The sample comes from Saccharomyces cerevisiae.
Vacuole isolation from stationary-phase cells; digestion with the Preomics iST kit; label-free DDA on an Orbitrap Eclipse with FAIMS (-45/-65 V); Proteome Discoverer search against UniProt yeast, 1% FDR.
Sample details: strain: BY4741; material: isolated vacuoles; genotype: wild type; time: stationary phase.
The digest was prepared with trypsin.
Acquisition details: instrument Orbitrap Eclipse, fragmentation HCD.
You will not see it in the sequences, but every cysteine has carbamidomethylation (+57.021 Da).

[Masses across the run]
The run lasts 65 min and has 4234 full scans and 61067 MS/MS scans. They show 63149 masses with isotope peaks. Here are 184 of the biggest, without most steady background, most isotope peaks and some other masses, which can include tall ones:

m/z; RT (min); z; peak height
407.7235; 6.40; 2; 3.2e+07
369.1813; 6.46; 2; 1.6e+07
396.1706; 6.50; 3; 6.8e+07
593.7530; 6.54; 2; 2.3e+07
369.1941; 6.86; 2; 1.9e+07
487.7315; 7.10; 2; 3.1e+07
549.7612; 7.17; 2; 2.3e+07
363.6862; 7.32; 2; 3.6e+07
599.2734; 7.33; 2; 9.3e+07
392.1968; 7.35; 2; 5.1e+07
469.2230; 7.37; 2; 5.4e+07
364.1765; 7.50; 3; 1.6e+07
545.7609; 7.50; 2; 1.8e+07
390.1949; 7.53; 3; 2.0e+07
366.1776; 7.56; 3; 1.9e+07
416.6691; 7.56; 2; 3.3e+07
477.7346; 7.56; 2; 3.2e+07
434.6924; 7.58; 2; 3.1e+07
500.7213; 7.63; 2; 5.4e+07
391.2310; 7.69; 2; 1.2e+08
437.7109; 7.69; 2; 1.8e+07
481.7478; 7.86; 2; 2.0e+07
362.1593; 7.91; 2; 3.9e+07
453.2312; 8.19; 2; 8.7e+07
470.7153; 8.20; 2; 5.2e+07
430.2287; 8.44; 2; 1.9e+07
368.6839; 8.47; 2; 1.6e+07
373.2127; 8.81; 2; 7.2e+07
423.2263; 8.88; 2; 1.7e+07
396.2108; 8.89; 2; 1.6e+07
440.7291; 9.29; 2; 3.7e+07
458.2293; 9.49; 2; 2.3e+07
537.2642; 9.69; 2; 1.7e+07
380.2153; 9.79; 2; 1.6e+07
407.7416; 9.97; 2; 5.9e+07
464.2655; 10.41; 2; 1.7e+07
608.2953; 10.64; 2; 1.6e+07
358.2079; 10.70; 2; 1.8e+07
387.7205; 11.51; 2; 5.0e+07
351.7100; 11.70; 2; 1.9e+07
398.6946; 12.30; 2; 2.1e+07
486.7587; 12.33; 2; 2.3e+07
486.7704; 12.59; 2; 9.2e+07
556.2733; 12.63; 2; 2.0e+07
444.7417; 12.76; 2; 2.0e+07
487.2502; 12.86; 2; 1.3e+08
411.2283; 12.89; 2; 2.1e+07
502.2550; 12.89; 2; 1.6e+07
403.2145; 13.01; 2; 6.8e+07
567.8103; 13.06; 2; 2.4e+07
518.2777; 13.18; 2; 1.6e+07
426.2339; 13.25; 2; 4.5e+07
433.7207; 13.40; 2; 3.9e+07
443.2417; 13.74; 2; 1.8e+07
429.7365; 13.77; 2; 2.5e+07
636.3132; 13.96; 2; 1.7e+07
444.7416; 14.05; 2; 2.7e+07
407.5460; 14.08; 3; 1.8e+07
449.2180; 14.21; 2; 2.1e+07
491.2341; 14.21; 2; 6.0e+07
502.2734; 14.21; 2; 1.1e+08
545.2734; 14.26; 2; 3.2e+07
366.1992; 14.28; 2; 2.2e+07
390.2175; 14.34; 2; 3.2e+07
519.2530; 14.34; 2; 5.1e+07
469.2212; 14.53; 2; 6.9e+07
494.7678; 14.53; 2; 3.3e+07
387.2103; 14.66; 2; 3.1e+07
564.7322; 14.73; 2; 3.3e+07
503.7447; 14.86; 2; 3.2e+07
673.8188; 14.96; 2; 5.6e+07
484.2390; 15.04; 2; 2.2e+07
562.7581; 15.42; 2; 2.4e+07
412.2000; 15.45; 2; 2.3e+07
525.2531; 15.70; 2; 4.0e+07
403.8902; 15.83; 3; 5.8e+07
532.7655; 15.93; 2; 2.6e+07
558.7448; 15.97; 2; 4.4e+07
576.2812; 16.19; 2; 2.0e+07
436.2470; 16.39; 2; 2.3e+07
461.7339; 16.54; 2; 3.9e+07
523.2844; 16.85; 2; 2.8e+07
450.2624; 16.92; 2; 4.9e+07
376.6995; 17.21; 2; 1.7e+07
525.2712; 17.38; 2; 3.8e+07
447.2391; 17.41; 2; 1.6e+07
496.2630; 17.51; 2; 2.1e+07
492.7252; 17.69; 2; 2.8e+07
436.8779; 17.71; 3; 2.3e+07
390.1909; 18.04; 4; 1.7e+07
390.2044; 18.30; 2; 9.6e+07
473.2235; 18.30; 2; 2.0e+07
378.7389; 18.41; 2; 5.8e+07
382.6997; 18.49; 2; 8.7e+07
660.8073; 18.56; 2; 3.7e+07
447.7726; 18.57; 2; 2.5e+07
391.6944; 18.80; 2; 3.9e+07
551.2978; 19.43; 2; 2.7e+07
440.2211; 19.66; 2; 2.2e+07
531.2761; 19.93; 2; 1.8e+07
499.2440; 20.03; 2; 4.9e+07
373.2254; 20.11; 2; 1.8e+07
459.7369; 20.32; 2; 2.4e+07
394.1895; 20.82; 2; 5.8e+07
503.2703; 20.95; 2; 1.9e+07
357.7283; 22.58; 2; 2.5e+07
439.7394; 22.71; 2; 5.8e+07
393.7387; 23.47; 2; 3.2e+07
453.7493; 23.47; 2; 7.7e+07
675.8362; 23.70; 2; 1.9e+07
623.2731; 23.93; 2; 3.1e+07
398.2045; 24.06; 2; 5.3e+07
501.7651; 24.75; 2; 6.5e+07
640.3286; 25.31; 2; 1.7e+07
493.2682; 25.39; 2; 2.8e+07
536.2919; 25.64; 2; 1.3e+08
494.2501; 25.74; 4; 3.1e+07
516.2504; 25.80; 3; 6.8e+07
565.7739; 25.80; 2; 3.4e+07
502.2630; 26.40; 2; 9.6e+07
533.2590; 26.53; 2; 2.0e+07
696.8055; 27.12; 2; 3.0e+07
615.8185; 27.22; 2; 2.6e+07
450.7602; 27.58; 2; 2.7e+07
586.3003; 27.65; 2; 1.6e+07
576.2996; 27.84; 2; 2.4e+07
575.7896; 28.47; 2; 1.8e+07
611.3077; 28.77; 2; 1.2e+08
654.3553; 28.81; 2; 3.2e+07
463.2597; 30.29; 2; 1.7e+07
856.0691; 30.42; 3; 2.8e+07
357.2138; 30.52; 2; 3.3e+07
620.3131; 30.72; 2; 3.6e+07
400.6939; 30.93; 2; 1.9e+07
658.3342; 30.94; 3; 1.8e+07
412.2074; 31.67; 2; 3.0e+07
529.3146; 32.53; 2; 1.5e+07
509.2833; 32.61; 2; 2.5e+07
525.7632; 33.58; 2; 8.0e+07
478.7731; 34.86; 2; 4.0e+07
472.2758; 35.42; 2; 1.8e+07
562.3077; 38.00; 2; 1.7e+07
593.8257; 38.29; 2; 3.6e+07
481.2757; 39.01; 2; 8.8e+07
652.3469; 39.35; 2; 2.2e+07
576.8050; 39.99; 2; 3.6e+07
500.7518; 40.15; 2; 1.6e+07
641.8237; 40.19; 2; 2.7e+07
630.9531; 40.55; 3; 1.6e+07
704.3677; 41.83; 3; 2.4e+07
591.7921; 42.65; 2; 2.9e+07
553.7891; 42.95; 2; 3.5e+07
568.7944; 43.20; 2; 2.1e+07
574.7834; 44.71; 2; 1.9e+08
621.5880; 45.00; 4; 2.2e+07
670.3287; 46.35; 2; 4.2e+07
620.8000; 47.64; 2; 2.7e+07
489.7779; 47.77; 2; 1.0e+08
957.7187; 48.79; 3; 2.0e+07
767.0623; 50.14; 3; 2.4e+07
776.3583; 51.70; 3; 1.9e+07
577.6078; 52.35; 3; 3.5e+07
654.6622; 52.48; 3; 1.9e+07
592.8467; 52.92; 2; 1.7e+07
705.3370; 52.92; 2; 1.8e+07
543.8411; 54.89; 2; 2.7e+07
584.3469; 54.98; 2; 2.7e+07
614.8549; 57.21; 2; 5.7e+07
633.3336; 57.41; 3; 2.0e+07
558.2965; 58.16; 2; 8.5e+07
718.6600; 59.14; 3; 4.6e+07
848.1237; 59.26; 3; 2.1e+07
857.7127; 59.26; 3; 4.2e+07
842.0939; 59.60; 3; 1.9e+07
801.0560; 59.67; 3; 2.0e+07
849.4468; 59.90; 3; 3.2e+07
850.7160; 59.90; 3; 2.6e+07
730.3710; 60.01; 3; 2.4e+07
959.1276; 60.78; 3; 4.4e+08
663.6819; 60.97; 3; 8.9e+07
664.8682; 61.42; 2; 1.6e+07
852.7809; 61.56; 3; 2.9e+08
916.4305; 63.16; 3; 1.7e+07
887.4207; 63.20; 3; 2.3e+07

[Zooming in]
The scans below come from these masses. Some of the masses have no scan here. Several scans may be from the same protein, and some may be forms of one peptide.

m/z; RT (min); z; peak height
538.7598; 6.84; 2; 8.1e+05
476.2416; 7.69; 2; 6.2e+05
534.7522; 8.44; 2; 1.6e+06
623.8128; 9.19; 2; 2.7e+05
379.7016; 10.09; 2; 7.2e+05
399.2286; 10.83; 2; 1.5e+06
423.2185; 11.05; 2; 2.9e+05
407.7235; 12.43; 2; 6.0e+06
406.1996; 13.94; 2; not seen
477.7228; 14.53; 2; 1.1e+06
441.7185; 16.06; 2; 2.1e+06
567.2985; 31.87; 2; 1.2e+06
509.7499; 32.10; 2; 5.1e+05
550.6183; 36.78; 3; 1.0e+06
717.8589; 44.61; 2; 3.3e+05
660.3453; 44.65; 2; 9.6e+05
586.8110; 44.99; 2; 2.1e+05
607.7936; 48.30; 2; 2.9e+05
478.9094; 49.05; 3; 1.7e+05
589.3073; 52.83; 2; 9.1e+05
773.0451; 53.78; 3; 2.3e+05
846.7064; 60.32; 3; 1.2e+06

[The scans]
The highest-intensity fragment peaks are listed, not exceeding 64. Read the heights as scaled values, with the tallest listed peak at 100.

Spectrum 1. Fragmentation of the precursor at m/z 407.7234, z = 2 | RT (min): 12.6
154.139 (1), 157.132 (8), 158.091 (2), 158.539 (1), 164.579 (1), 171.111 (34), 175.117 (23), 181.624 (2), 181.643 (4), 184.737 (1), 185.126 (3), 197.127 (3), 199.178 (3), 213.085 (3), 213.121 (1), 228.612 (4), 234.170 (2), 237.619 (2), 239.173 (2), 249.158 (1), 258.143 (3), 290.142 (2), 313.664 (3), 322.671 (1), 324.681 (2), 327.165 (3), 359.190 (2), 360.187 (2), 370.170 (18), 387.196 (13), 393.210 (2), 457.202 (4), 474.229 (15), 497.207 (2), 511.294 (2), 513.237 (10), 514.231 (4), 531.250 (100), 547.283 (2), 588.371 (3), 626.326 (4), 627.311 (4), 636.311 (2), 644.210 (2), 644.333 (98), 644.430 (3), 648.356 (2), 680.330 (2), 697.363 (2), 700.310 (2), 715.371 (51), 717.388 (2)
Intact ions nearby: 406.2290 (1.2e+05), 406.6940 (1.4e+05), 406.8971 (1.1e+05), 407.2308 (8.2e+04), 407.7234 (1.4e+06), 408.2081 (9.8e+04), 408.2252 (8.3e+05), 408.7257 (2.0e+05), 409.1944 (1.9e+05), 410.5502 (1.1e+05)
Peak assignments: 157.132 (int AL-CO); 158.091 (y(1)-NH3); 171.111 (b(2)); 175.117 (y(1)); 185.126 (int AL); 213.085 (int PD); 228.612 (y(4)-H2O(2+)); 237.619 (y(4)(2+)); 258.143 (int LGS); 290.142 (y(2)); 313.664 (y(6)-H2O(2+)); 322.671 (y(6)(2+)); 370.170 (y(3)-NH3); 387.196 (y(3)); 457.202 (y(4)-NH3); 474.229 (y(4)); 513.237 (y(5)-H2O); 531.250 (y(5)); 626.326 (y(6)-H2O); 627.311 (y(6)-NH3); 644.333 (y(6)); 697.363 (y(7)-H2O); 715.371 (y(7))
Proposed peptide: VALGSPDR
Certainty: near certain

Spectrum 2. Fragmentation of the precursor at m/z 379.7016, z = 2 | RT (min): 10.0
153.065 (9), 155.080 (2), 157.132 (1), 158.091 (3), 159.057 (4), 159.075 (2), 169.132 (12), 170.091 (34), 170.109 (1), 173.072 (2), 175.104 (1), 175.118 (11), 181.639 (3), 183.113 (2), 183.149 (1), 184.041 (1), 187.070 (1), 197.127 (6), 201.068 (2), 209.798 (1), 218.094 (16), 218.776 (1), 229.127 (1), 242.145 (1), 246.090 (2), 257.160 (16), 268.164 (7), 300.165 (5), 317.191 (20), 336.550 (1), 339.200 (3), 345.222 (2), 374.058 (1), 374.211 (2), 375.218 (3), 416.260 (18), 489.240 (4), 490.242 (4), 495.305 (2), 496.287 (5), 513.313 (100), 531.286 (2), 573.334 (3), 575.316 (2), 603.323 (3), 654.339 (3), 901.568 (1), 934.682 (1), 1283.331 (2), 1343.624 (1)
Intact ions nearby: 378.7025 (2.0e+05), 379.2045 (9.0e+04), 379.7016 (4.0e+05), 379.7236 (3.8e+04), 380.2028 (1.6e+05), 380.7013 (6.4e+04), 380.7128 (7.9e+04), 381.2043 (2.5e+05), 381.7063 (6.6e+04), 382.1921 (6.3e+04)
Peak assignments: 158.091 (y(1)-NH3); 169.132 (int PV-CO); 175.118 (y(1)); 197.127 (int PV); 218.094 (a(2)); 229.127 (y(2)-NH3); 246.090 (b(2)); 257.160 (y(5)(2+)); 268.164 (int PVA); 300.165 (y(3)-NH3); 317.191 (y(3)); 339.200 (int PVAA); 416.260 (y(4)); 496.287 (y(5)-NH3); 513.313 (y(5))
Proposed peptide: NMPVAAR
Certainty: very likely

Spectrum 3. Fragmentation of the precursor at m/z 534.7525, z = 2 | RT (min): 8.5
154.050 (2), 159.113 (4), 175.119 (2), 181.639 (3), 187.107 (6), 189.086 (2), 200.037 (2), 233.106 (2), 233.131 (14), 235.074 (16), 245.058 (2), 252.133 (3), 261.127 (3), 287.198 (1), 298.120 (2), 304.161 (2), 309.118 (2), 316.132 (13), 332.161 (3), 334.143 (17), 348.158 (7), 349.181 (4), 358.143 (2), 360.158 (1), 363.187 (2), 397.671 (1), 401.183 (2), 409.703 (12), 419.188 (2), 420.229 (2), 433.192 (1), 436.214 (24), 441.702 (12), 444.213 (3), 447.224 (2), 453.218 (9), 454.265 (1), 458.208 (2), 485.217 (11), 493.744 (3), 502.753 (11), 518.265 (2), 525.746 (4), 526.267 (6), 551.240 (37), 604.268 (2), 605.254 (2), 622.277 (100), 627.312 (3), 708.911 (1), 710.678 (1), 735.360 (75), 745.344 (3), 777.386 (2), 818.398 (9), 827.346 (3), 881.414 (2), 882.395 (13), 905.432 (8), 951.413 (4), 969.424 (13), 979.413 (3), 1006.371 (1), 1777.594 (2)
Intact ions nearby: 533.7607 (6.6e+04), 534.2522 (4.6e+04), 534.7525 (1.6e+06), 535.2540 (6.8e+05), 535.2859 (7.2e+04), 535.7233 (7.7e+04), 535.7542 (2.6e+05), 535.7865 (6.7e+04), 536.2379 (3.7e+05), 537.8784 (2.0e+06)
Peak assignments: 159.113 (a(2)); 175.119 (y(1)); 187.107 (b(2)); 233.131 (int M[Oxidation]I-CO); 235.074 (int SM[Oxidation]); 261.127 (int M[Oxidation]I); 316.132 (b(3)-H2O); 332.161 (int M[Oxidation]IA); 334.143 (b(3)); 348.158 (int SM[Oxidation]I); 349.181 (y(3)); 409.703 (y(8)-CH4SO(2+)); 419.188 (y(4)-NH3); 433.192 (y(8)-NH3(2+)); 436.214 (y(4)); 441.702 (y(8)(2+)); 447.224 (b(4)); 453.218 (y(9)-CH4SO(2+)); 454.265 (b(5)-CH4SO); 485.217 (y(9)(2+)); 502.753 (prec-CH4SO(2+)); 518.265 (b(5)); 525.746 (prec-H2O(2+)); 551.240 (y(5)); 604.268 (y(6)-H2O); 605.254 (y(6)-NH3); 622.277 (y(6)); 735.360 (y(7)); 818.398 (y(8)-CH4SO); 882.395 (y(8)); 905.432 (y(9)-CH4SO); 951.413 (y(9)-H2O); 969.424 (y(9))
Proposed peptide: VSM[Oxidation]IADSSSR
Certainty: near certain

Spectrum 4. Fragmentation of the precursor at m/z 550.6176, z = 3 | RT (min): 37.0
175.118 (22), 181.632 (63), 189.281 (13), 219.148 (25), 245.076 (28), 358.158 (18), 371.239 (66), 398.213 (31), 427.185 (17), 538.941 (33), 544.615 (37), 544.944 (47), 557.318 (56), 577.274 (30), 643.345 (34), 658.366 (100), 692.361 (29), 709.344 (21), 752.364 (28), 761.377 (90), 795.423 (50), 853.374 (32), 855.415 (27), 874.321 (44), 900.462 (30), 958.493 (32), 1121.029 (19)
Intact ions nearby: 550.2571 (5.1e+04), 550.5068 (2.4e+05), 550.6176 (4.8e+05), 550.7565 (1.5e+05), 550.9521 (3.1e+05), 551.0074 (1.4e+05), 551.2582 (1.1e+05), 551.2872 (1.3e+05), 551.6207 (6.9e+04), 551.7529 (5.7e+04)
Peak assignments: 175.118 (y(1)); 371.239 (y(3)); 398.213 (y(6)(2+)); 544.615 (prec-H2O(3+)); 544.944 (prec-NH3(3+)); 557.318 (y(4)); 658.366 (y(5)); 692.361 (b(6)); 709.344 (y(11)-NH3(2+)); 752.364 (y(12)-H2O(2+)); 761.377 (y(12)(2+)); 795.423 (y(6)); 855.415 (b(7)); 958.493 (y(7))
Proposed peptide: KSDFTLYHTWPVR
Certainty: near certain

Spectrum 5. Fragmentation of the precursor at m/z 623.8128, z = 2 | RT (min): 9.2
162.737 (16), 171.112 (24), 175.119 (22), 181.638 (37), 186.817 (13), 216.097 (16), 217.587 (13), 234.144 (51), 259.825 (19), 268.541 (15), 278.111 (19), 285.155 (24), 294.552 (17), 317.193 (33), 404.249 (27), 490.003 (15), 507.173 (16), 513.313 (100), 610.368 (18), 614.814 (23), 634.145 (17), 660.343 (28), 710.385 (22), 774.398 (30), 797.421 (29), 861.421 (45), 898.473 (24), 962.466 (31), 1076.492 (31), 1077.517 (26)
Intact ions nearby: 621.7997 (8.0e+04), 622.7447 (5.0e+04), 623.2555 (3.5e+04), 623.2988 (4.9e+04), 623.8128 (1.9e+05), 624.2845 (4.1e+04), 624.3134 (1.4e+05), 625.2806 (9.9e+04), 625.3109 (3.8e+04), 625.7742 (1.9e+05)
Against scan 2, the neutral mass is about 488.22 Da heavier. Recurring here: that scan's y(1), y(3) and y(5).
Peak assignments: 171.112 (b(2)); 175.119 (y(1)); 216.097 (int NT); 285.155 (b(3)); 317.193 (y(3)); 513.313 (y(5)); 614.814 (prec-H2O(2+)); 660.343 (y(6)); 774.398 (y(7)); 797.421 (y(8)-CH4SO); 861.421 (y(8)); 898.473 (y(9)-CH4SO); 962.466 (y(9))
Proposed peptide: VANTSNM[Oxidation]PVAAR
Certainty: near certain

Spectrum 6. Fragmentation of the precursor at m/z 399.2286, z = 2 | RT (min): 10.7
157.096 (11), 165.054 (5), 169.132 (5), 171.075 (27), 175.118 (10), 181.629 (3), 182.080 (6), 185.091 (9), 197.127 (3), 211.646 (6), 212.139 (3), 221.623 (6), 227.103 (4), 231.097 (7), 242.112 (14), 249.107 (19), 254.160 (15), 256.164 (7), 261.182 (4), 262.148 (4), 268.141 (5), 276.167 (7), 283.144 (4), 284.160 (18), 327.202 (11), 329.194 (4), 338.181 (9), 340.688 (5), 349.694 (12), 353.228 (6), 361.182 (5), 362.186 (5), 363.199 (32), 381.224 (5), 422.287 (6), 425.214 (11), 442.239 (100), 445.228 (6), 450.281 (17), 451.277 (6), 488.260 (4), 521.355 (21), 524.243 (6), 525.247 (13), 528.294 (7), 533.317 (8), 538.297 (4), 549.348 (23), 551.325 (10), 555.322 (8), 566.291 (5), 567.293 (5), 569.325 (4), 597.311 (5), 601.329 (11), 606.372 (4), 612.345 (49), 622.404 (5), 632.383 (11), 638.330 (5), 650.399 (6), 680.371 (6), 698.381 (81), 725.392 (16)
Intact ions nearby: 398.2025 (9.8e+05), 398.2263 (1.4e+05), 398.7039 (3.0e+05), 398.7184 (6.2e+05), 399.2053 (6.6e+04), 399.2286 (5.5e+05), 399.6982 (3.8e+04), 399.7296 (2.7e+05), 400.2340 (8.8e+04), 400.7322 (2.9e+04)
Peak assignments: 169.132 (a(2)); 197.127 (b(2)); 231.097 (y(2)-H2O); 249.107 (y(2)); 340.688 (y(6)-H2O(2+)); 349.694 (y(6)(2+)); 353.228 (b(3)); 422.287 (a(4)); 445.228 (y(4)); 450.281 (b(4)); 521.355 (a(5)); 549.348 (b(5)); 551.325 (int PRPVT); 601.329 (y(5)); 622.404 (a(6)); 632.383 (b(6)-H2O); 650.399 (b(6)); 680.371 (y(6)-H2O); 698.381 (y(6))
Proposed peptide: VPRPVTE
Certainty: near certain

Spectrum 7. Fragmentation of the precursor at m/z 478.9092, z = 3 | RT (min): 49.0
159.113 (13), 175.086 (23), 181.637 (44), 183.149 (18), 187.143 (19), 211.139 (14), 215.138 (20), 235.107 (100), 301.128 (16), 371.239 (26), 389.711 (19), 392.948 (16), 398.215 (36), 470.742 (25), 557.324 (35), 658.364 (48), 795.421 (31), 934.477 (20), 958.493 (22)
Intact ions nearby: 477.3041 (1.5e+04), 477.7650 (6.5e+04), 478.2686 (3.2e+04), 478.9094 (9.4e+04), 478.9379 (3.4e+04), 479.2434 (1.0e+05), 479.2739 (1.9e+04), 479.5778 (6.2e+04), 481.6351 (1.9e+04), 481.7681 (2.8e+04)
Relative to scan 4, this peptide measures about 215.13 Da lighter. Shared peaks include that scan's y(3), y(4), y(5), y(6), y(6)(2+) and y(7).
Peak assignments: 187.143 (int TL-CO); 215.138 (int TL); 235.107 (a(2)); 301.128 (int YH); 371.239 (y(3)); 398.215 (y(6)(2+)); 470.742 (y(7)-H2O(2+)); 557.324 (y(4)); 658.364 (y(5)); 795.421 (y(6)); 958.493 (y(7))
Proposed peptide: DFTLYHTWPVR
Certainty: near certain

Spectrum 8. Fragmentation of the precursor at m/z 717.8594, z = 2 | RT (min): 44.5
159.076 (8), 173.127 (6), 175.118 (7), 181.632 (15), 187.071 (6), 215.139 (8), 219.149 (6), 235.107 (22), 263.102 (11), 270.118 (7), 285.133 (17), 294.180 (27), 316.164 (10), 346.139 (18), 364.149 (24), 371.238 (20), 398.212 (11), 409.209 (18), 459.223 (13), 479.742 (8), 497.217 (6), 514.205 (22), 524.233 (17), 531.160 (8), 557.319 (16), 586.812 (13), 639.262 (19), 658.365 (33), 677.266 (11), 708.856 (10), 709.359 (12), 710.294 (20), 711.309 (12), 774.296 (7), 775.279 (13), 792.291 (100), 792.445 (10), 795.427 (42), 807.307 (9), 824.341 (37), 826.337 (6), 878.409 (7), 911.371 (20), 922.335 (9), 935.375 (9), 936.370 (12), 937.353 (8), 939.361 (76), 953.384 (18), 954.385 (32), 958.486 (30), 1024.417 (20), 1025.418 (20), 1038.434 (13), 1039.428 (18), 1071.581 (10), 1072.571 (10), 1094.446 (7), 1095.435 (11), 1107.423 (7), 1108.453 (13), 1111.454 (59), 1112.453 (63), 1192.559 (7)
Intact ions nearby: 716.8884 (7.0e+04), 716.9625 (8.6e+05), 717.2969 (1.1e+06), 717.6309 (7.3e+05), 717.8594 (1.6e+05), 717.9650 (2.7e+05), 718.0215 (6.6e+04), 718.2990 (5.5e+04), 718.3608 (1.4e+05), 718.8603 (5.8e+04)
The same neutral mass as scan 7, in a different charge state, but 4 min earlier. Shared peaks include scan 7's y(3), y(4), y(5), y(6), y(6)(2+) and y(7).
Peak assignments: 175.118 (y(1)); 235.107 (a(2)); 263.102 (b(2)); 346.139 (b(3)-H2O); 364.149 (b(3)); 371.238 (y(3)); 398.212 (y(6)(2+)); 459.223 (b(4)-H2O); 479.742 (y(7)(2+)); 557.319 (y(4)); 586.812 (y(9)(2+)); 658.365 (y(5)); 708.856 (prec-H2O(2+)); 709.359 (prec-H2O(2+) 13C); 795.427 (y(6)); 878.409 (b(7)); 958.486 (y(7))
Proposed peptide: DFTLYHTWPVR
Certainty: near certain

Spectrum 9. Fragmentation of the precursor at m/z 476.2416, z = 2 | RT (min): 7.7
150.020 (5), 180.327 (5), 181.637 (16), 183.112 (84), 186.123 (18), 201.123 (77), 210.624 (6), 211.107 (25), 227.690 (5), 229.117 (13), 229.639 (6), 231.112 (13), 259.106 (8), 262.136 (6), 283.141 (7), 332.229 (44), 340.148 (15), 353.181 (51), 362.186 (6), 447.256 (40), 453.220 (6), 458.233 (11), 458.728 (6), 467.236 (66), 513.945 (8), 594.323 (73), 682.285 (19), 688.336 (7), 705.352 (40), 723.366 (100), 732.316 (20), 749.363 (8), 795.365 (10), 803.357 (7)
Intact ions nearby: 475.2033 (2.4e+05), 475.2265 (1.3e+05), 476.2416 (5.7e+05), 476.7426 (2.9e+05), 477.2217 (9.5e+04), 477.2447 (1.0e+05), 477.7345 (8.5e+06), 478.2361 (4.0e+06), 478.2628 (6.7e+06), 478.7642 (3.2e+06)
Peak assignments: 186.123 (int GK); 201.123 (a(2)); 211.107 (b(2)-H2O); 229.117 (b(2)); 332.229 (y(3)); 340.148 (b(3)-H2O); 353.181 (y(6)-H2O(2+)); 362.186 (y(6)(2+)); 447.256 (y(4)); 467.236 (prec-H2O(2+)); 594.323 (y(5)); 705.352 (y(6)-H2O); 723.366 (y(6))
Proposed peptide: EVEFDGKK
Certainty: near certain

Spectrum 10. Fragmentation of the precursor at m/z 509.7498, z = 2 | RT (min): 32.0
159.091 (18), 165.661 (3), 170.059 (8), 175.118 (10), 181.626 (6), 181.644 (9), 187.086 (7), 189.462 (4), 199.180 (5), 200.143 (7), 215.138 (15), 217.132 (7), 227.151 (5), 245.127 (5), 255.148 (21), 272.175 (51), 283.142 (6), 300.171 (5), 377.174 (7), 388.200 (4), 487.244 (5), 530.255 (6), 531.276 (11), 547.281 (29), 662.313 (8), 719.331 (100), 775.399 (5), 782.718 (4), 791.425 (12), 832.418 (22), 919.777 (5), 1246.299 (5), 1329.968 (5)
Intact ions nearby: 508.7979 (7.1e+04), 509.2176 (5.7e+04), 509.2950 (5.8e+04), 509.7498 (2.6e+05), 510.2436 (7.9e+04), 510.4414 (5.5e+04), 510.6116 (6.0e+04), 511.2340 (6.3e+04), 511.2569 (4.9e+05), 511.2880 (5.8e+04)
Peak assignments: 159.091 (immonium W); 175.118 (y(1)); 272.175 (a(2)); 300.171 (b(2)); 377.174 (y(3)); 530.255 (y(5)-NH3); 547.281 (y(5)); 662.313 (y(6)); 719.331 (y(7)); 832.418 (y(8))
Proposed peptide: WIGDGLSDR
Certainty: near certain

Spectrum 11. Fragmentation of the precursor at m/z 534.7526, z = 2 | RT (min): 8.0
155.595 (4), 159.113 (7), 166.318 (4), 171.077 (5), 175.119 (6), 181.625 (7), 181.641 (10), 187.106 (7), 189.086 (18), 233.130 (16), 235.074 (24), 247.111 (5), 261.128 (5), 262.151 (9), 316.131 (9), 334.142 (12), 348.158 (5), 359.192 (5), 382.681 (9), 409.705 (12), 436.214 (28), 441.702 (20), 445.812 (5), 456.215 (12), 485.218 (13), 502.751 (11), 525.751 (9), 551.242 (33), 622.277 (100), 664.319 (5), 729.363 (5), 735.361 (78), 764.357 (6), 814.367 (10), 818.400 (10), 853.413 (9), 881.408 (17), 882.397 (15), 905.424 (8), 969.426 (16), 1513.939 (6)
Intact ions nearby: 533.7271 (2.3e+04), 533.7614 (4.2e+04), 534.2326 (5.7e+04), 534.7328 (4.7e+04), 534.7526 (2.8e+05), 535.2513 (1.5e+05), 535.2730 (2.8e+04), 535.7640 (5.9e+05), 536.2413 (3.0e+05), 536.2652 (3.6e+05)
The same precursor as scan 3 and at about the same time. Recurring here: that scan's y(4), y(5), y(6), y(7), y(8), y(8)(2+), y(9) and y(9)(2+).
Peak assignments: 159.113 (a(2)); 175.119 (y(1)); 187.106 (b(2)); 233.130 (int M[Oxidation]I-CO); 235.074 (int SM[Oxidation]); 261.128 (int M[Oxidation]I); 262.151 (y(2)); 316.131 (b(3)-H2O); 334.142 (b(3)); 348.158 (int SM[Oxidation]I); 409.705 (y(8)-CH4SO(2+)); 436.214 (y(4)); 441.702 (y(8)(2+)); 485.218 (y(9)(2+)); 502.751 (prec-CH4SO(2+)); 525.751 (prec-H2O(2+)); 551.242 (y(5)); 622.277 (y(6)); 735.361 (y(7)); 818.400 (y(8)-CH4SO); 882.397 (y(8)); 969.426 (y(9))
Proposed peptide: VSM[Oxidation]IADSSSR
Certainty: near certain

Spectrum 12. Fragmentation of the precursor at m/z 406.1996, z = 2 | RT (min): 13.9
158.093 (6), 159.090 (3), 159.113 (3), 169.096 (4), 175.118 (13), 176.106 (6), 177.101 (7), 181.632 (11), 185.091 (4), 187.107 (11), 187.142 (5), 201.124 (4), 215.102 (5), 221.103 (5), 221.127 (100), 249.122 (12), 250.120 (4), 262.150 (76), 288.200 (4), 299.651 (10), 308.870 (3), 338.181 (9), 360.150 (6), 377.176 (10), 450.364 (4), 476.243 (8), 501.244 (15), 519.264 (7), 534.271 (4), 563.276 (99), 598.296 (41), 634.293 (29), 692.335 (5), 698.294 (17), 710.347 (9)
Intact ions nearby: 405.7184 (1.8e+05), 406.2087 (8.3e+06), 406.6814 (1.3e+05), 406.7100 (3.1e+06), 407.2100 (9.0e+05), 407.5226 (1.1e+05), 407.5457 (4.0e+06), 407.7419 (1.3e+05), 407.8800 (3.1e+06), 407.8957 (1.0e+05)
Peak assignments: 158.093 (y(1)-NH3); 159.113 (int SV-CO); 169.096 (int SV-H2O); 175.118 (y(1)); 187.107 (int SV); 215.102 (int VD); 221.127 (a(2)); 249.122 (b(2)); 262.150 (y(2)); 360.150 (y(3)-NH3); 377.176 (y(3)); 476.243 (y(4)); 563.276 (y(5)); 692.335 (y(6)-H2O); 710.347 (y(6))
Proposed peptide: TFSVDSR
Certainty: near certain

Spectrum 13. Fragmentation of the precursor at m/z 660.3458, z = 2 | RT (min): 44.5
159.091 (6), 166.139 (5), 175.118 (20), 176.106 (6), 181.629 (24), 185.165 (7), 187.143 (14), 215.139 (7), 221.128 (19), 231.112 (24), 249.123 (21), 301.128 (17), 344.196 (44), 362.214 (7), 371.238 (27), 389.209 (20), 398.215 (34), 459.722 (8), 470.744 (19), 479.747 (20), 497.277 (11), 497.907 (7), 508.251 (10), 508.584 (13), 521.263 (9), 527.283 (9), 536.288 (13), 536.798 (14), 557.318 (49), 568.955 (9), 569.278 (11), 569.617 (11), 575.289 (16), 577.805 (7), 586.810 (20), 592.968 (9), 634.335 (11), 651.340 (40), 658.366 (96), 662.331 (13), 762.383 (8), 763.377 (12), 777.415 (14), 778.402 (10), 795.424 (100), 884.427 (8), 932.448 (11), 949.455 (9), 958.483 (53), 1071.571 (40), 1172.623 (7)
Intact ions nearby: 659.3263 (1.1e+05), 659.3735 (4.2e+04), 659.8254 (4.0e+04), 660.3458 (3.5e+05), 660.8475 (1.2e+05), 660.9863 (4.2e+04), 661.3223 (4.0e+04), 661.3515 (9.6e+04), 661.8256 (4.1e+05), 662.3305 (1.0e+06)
Relative to scan 8, this peptide measures about 115.03 Da lighter. The two peak together, so the shorter may have broken off the longer in the ion source. Shared peaks include that scan's y(3), y(4), y(5), y(6), y(6)(2+), y(7), y(7)(2+) and y(9)(2+). Shifted by that mass: that scan's b(3) to 249.123 (b(2) here), b(7) to 763.377 (b(6) here).
Peak assignments: 159.091 (immonium W); 175.118 (y(1)); 187.143 (int TL-CO); 215.139 (int TL); 221.128 (a(2)); 231.112 (b(2)-H2O); 249.123 (b(2)); 301.128 (int YH); 344.196 (b(3)-H2O); 371.238 (y(3)); 389.209 (y(6)-H2O(2+)); 398.215 (y(6)(2+)); 470.744 (y(7)-H2O(2+)); 479.747 (y(7)(2+)); 527.283 (y(8)-H2O(2+)); 536.288 (y(8)(2+)); 557.318 (y(4)); 577.805 (y(9)-H2O(2+)); 586.810 (y(9)(2+)); 634.335 (a(5)); 651.340 (prec-H2O(2+)); 658.366 (y(5)); 662.331 (b(5)); 763.377 (b(6)); 777.415 (y(6)-H2O); 778.402 (y(6)-NH3); 795.424 (y(6)); 949.455 (b(7)); 958.483 (y(7)); 1071.571 (y(8)); 1172.623 (y(9))
Proposed peptide: FTLYHTWPVR
Certainty: near certain

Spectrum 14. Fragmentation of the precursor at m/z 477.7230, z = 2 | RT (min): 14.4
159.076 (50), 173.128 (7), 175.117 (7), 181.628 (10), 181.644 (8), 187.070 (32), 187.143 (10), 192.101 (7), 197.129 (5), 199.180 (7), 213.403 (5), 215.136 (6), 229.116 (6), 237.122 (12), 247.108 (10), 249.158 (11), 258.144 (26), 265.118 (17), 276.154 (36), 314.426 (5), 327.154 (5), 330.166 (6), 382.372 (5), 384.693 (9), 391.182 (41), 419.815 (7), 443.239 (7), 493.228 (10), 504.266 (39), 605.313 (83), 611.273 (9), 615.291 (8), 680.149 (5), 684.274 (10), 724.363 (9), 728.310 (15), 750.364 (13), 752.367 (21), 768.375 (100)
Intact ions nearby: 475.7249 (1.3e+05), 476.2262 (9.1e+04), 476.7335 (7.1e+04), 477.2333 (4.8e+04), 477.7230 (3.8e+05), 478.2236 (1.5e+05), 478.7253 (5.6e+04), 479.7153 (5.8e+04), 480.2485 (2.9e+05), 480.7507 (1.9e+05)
Peak assignments: 159.076 (a(2)); 187.070 (b(2)); 229.116 (int LD); 237.122 (int YT-CO); 247.108 (int YT-H2O); 258.144 (y(2)-H2O); 265.118 (int YT); 276.154 (y(2)); 330.166 (int TLD); 384.693 (y(6)(2+)); 391.182 (y(3)); 493.228 (int YTLD); 504.266 (y(4)); 605.313 (y(5)); 750.364 (y(6)-H2O); 768.375 (y(6))
Proposed peptide: GEYTLDEK
Certainty: near certain

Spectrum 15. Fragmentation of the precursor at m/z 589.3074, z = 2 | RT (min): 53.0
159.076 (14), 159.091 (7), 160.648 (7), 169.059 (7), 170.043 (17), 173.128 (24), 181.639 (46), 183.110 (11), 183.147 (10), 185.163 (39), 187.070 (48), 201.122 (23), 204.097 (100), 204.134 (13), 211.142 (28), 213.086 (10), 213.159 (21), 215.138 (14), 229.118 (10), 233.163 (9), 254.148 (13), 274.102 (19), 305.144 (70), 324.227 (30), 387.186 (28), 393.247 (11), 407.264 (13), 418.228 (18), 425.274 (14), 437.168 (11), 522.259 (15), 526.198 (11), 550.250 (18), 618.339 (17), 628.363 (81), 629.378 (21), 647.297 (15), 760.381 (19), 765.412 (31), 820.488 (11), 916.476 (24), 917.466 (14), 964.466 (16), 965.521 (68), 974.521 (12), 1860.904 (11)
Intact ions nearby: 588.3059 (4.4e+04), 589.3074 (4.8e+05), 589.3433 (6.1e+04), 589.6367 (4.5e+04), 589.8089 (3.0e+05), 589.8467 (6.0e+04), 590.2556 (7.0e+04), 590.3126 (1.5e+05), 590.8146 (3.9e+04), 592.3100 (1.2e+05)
Peak assignments: 159.076 (int SA); 173.128 (a(2)); 183.110 (b(2)-H2O); 183.147 (int PL-CO); 187.070 (y(2)-NH3); 201.122 (b(2)); 204.097 (y(2)); 211.142 (int PL); 215.138 (int LT); 254.148 (b(3)-H2O); 274.102 (int SAD); 305.144 (y(3)); 324.227 (int PLL); 387.186 (b(4)); 418.228 (y(4)); 425.274 (int PLLT); 437.168 (int SADY); 550.250 (b(5)); 628.363 (y(6)); 647.297 (b(6)); 760.381 (b(7)); 974.521 (b(9))
Proposed peptide: LSADYPLLTGQ
Certainty: near certain

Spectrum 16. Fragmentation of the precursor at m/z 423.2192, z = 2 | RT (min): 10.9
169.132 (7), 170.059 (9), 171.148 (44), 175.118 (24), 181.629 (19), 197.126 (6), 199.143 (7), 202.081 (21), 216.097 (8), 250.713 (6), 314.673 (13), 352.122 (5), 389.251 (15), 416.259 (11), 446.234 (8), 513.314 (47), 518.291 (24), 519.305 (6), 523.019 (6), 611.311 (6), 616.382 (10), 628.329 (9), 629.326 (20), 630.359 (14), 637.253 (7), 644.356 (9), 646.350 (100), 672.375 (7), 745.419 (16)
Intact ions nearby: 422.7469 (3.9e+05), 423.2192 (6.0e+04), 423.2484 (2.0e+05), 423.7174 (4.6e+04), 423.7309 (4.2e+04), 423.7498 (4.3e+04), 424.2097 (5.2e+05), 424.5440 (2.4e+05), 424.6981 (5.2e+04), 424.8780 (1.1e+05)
Relative to scan 2, this peptide measures about 87.04 Da heavier. Recurring here: that scan's y(1), y(4) and y(5).
Peak assignments: 175.118 (y(1)); 202.081 (b(2)); 416.259 (y(4)); 513.314 (y(5)); 644.356 (y(6))
Proposed peptide: SNMPVAAR
Certainty: near certain

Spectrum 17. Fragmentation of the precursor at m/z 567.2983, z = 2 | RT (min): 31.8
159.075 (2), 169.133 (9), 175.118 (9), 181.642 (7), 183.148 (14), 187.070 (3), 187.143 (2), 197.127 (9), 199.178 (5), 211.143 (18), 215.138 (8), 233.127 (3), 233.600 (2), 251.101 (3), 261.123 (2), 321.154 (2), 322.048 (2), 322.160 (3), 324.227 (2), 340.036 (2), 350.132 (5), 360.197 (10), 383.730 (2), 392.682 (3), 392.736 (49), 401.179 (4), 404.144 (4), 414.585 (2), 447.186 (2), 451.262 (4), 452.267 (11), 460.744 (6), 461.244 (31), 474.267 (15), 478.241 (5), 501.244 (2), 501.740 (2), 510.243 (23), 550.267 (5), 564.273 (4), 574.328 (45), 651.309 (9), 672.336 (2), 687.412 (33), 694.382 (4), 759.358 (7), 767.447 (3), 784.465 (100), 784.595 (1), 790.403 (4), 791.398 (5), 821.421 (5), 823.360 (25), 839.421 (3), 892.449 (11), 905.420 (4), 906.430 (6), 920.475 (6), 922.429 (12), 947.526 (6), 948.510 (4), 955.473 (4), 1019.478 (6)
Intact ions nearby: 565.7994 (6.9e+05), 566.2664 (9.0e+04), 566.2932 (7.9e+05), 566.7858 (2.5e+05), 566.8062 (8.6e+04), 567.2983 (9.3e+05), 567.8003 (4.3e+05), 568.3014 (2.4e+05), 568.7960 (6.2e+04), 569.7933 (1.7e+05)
Peak assignments: 159.075 (a(2)); 175.118 (y(1)); 183.148 (int PL-CO); 187.070 (b(2)); 187.143 (int LT-CO); 197.127 (int LT-H2O); 211.143 (int PL); 215.138 (int LT); 233.127 (int YP-CO); 261.123 (int YP); 324.227 (int PLL); 350.132 (b(3)); 360.197 (y(3)); 383.730 (y(7)-H2O(2+)); 392.736 (y(7)(2+)); 447.186 (b(4)); 461.244 (y(4)); 474.267 (y(8)(2+)); 574.328 (y(5)); 687.412 (y(6)); 784.465 (y(7)); 947.526 (y(8))
Proposed peptide: ADYPLLTGQR
Certainty: near certain

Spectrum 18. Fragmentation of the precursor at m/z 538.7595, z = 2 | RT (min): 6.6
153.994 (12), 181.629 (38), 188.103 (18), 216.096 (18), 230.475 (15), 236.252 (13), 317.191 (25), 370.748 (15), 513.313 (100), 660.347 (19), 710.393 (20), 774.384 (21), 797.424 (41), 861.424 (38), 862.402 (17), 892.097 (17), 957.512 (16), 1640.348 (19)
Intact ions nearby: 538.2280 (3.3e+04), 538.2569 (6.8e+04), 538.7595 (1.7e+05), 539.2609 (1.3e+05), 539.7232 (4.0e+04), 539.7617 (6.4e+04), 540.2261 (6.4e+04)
Relative to scan 5, the neutral mass is about 170.11 Da lighter. Recurring here: scan 5's y(3), y(5), y(6), y(7) and y(8).
Peak assignments: 188.103 (a(2)); 216.096 (b(2)); 317.191 (y(3)); 513.313 (y(5)); 660.347 (y(6)); 710.393 (y(7)-CH4SO); 774.384 (y(7)); 797.424 (y(8)-CH4SO); 861.424 (y(8))
Proposed peptide: NTSNM[Oxidation]PVAAR
Certainty: near certain

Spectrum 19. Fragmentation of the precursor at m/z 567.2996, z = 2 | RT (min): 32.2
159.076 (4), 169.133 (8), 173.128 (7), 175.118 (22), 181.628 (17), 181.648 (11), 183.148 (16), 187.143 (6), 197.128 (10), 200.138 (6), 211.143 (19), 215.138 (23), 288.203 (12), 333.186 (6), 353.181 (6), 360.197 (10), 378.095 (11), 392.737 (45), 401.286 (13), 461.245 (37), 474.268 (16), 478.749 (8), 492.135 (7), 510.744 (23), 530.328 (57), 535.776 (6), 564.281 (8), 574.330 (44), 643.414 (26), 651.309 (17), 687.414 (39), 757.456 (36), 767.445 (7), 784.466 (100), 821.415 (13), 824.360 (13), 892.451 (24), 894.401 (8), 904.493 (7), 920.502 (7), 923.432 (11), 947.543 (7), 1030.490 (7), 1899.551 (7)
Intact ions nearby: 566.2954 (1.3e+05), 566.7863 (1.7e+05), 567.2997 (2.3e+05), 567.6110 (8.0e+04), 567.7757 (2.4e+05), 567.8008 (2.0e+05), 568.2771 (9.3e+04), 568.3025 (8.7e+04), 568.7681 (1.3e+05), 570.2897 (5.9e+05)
Same precursor as scan 17 and at about the same time. Recurring here: that scan's y(1), y(3), y(4), y(5), y(6), y(7), y(7)(2+) and y(8)(2+).
Peak assignments: 159.076 (a(2)); 175.118 (y(1)); 183.148 (int PL-CO); 187.143 (int LT-CO); 197.128 (int LT-H2O); 211.143 (int PL); 215.138 (int LT); 360.197 (y(3)); 392.737 (y(7)(2+)); 461.245 (y(4)); 474.268 (y(8)(2+)); 574.330 (y(5)); 687.414 (y(6)); 767.445 (y(7)-NH3); 784.466 (y(7))
Proposed peptide: ADYPLLTGQR
Certainty: near certain

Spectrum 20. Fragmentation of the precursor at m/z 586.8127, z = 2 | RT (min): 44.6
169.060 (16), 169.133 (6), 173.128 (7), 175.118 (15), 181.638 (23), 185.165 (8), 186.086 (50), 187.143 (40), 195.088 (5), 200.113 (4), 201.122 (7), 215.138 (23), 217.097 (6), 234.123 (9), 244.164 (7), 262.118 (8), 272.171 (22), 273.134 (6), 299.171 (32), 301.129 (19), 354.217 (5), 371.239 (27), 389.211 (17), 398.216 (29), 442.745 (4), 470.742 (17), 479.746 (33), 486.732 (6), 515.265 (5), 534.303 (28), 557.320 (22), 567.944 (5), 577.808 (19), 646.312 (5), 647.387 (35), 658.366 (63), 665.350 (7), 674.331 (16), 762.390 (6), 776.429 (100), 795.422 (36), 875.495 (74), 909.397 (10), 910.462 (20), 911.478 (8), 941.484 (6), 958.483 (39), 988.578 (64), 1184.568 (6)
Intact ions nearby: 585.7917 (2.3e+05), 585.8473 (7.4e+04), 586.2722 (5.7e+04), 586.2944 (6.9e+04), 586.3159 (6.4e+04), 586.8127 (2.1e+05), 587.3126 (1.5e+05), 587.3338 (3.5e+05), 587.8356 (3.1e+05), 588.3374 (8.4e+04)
Compared with scan 13, this peptide measures about 147.07 Da lighter. Shared peaks include scan 13's y(1), y(3), y(4), y(5), y(6), y(6)(2+), y(7) and y(7)(2+).
Peak assignments: 175.118 (y(1)); 187.143 (a(2)); 215.138 (b(2)); 371.239 (y(3)); 389.211 (y(6)-H2O(2+)); 398.216 (y(6)(2+)); 470.742 (y(7)-H2O(2+)); 479.746 (y(7)(2+)); 557.320 (y(4)); 577.808 (prec-H2O(2+)); 658.366 (y(5)); 795.422 (y(6)); 958.483 (y(7))
Proposed peptide: TLYHTWPVR
Certainty: near certain

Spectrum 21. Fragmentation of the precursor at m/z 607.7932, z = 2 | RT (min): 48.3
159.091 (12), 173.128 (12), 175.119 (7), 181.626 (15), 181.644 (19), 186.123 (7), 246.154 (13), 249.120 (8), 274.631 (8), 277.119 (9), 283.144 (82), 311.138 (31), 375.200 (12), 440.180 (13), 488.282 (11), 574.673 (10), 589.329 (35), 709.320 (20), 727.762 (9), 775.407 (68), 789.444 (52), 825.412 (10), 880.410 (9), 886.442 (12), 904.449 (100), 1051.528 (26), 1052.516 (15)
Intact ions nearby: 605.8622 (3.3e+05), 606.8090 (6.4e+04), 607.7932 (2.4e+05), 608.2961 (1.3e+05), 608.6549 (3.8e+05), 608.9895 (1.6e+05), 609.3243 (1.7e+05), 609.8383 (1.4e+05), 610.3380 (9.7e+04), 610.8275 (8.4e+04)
Peak assignments: 159.091 (immonium W); 175.119 (y(1)); 246.154 (y(2)); 249.120 (int FE-CO); 277.119 (int FE); 283.144 (a(2)); 311.138 (b(2)); 375.200 (y(3)); 440.180 (b(3)); 488.282 (y(4)); 589.329 (y(5)); 775.407 (y(6)); 886.442 (y(7)-H2O); 904.449 (y(7))
Proposed peptide: YFEWTIEAR
Certainty: near certain

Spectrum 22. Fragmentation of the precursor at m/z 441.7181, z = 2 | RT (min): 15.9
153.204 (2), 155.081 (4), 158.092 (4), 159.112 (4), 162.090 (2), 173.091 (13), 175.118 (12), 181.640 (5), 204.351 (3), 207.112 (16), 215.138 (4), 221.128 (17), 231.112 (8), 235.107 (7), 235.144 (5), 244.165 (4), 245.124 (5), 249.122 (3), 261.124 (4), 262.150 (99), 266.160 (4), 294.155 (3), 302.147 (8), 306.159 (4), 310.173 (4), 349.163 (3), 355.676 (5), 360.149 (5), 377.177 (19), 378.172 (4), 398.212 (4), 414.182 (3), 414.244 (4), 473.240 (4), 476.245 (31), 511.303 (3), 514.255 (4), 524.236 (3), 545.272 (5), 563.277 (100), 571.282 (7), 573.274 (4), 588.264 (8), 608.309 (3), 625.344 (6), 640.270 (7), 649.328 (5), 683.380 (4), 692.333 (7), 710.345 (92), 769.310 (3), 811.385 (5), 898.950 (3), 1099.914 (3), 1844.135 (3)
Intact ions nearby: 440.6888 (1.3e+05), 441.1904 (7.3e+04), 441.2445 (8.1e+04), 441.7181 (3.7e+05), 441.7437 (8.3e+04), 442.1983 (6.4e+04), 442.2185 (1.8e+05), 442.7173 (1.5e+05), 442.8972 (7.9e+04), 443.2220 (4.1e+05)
Against scan 12, this peptide measures about 71.04 Da heavier. Shared peaks include scan 12's y(1), y(2), y(3), y(4), y(5) and y(6).
Peak assignments: 155.081 (b(2)-H2O); 158.092 (y(1)-NH3); 173.091 (b(2)); 175.118 (y(1)); 207.112 (int FS-CO); 221.128 (int TF-CO); 231.112 (int TF-H2O); 235.107 (int FS); 245.124 (y(2)-NH3); 249.122 (int TF); 262.150 (y(2)); 302.147 (b(3)-H2O); 355.676 (y(6)(2+)); 360.149 (y(3)-NH3); 377.177 (y(3)); 476.245 (y(4)); 545.272 (y(5)-H2O); 563.277 (y(5)); 692.333 (y(6)-H2O); 710.345 (y(6)); 811.385 (y(7))
Proposed peptide: ATFSVDSR
Certainty: near certain

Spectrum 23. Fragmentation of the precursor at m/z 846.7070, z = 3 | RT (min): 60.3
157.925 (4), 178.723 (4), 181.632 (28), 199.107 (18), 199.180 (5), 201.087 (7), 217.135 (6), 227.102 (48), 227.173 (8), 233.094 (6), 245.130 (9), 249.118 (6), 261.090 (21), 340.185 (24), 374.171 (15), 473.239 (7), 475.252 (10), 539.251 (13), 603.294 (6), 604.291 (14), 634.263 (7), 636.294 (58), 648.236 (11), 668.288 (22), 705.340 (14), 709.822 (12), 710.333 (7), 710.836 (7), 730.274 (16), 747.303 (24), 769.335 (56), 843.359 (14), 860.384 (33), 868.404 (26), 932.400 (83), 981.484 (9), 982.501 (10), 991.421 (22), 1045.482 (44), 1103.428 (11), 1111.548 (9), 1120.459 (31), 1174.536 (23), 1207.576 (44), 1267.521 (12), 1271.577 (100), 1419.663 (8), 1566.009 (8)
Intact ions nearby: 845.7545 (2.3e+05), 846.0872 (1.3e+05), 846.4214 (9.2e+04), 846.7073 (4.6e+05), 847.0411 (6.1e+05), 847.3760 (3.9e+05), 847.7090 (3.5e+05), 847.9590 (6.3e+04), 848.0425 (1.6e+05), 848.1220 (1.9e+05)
Peak assignments: 199.107 (int PE-CO); 201.087 (int AE); 217.135 (int LM-CO); 227.102 (int PE); 233.094 (int ME-CO); 245.130 (int LM); 261.090 (int ME); 340.185 (int PEL); 374.171 (int LME); 473.239 (int EVLM); 475.252 (y(5)-CH4SO); 539.251 (y(5)); 604.291 (y(6)-CH4SO); 636.294 (y(11)(2+)); 648.236 (b(6)); 668.288 (y(6)); 705.340 (y(7)-CH4SO); 709.822 (y(12)(2+)); 730.274 (b(7)-NH3); 747.303 (b(7)); 769.335 (y(7)); 843.359 (b(8)-NH3); 860.384 (b(8)); 868.404 (y(8)-CH4SO); 932.400 (y(8)); 981.484 (y(9)-CH4SO); 991.421 (b(9)); 1045.482 (y(9)); 1103.428 (b(10)-NH3); 1120.459 (b(10)); 1174.536 (y(10)); 1207.576 (y(11)-CH4SO); 1267.521 (b(11)); 1271.577 (y(11))
Proposed peptide: GNEM[Oxidation]AEVLMEFPELYTEM[Oxidation]SGTK
Certainty: near certain

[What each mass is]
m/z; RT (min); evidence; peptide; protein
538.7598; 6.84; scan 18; NTSNM[Oxidation]PVAAR; VMA1
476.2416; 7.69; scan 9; EVEFDGKK; VMA1
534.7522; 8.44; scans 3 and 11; VSM[Oxidation]IADSSSR; VMA1
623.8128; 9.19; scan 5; VANTSNM[Oxidation]PVAAR; VMA1
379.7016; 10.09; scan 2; NMPVAAR; VMA1
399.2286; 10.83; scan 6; VPRPVTE; VMA1
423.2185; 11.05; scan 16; SNMPVAAR; VMA1
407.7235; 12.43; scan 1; VALGSPDR; VMA1
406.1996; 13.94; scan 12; TFSVDSR; VMA1
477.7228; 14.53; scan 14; GEYTLDEK; VMA1
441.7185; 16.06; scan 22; ATFSVDSR; VMA1
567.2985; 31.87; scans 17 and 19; ADYPLLTGQR; VMA1
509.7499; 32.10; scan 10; WIGDGLSDR; VMA1
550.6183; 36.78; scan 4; KSDFTLYHTWPVR; VMA1
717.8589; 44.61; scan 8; DFTLYHTWPVR; VMA1
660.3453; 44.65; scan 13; FTLYHTWPVR; VMA1
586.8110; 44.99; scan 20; TLYHTWPVR; VMA1
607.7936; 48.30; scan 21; YFEWTIEAR; VMA1
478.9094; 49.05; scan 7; DFTLYHTWPVR; VMA1
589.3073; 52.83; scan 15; LSADYPLLTGQ; VMA1
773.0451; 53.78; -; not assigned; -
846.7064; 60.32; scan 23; GNEM[Oxidation]AEVLMEFPELYTEM[Oxidation]SGTK; VMA1

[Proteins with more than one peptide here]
- Scans 1, 2, 3, 4, 5, 6, 7, 8, 9, 10, 11, 12, 13, 14, 15, 16, 17, 18, 19, 20, 21, 22 and 23: 20 peptides of V-type proton ATPase catalytic subunit A (VMA1, P17255). These scans cover residues 190-197, 200-226, 228-239, 437-445, 498-514, 742-763, 773-784, 805-814 and 854-861 of its 1071 residues.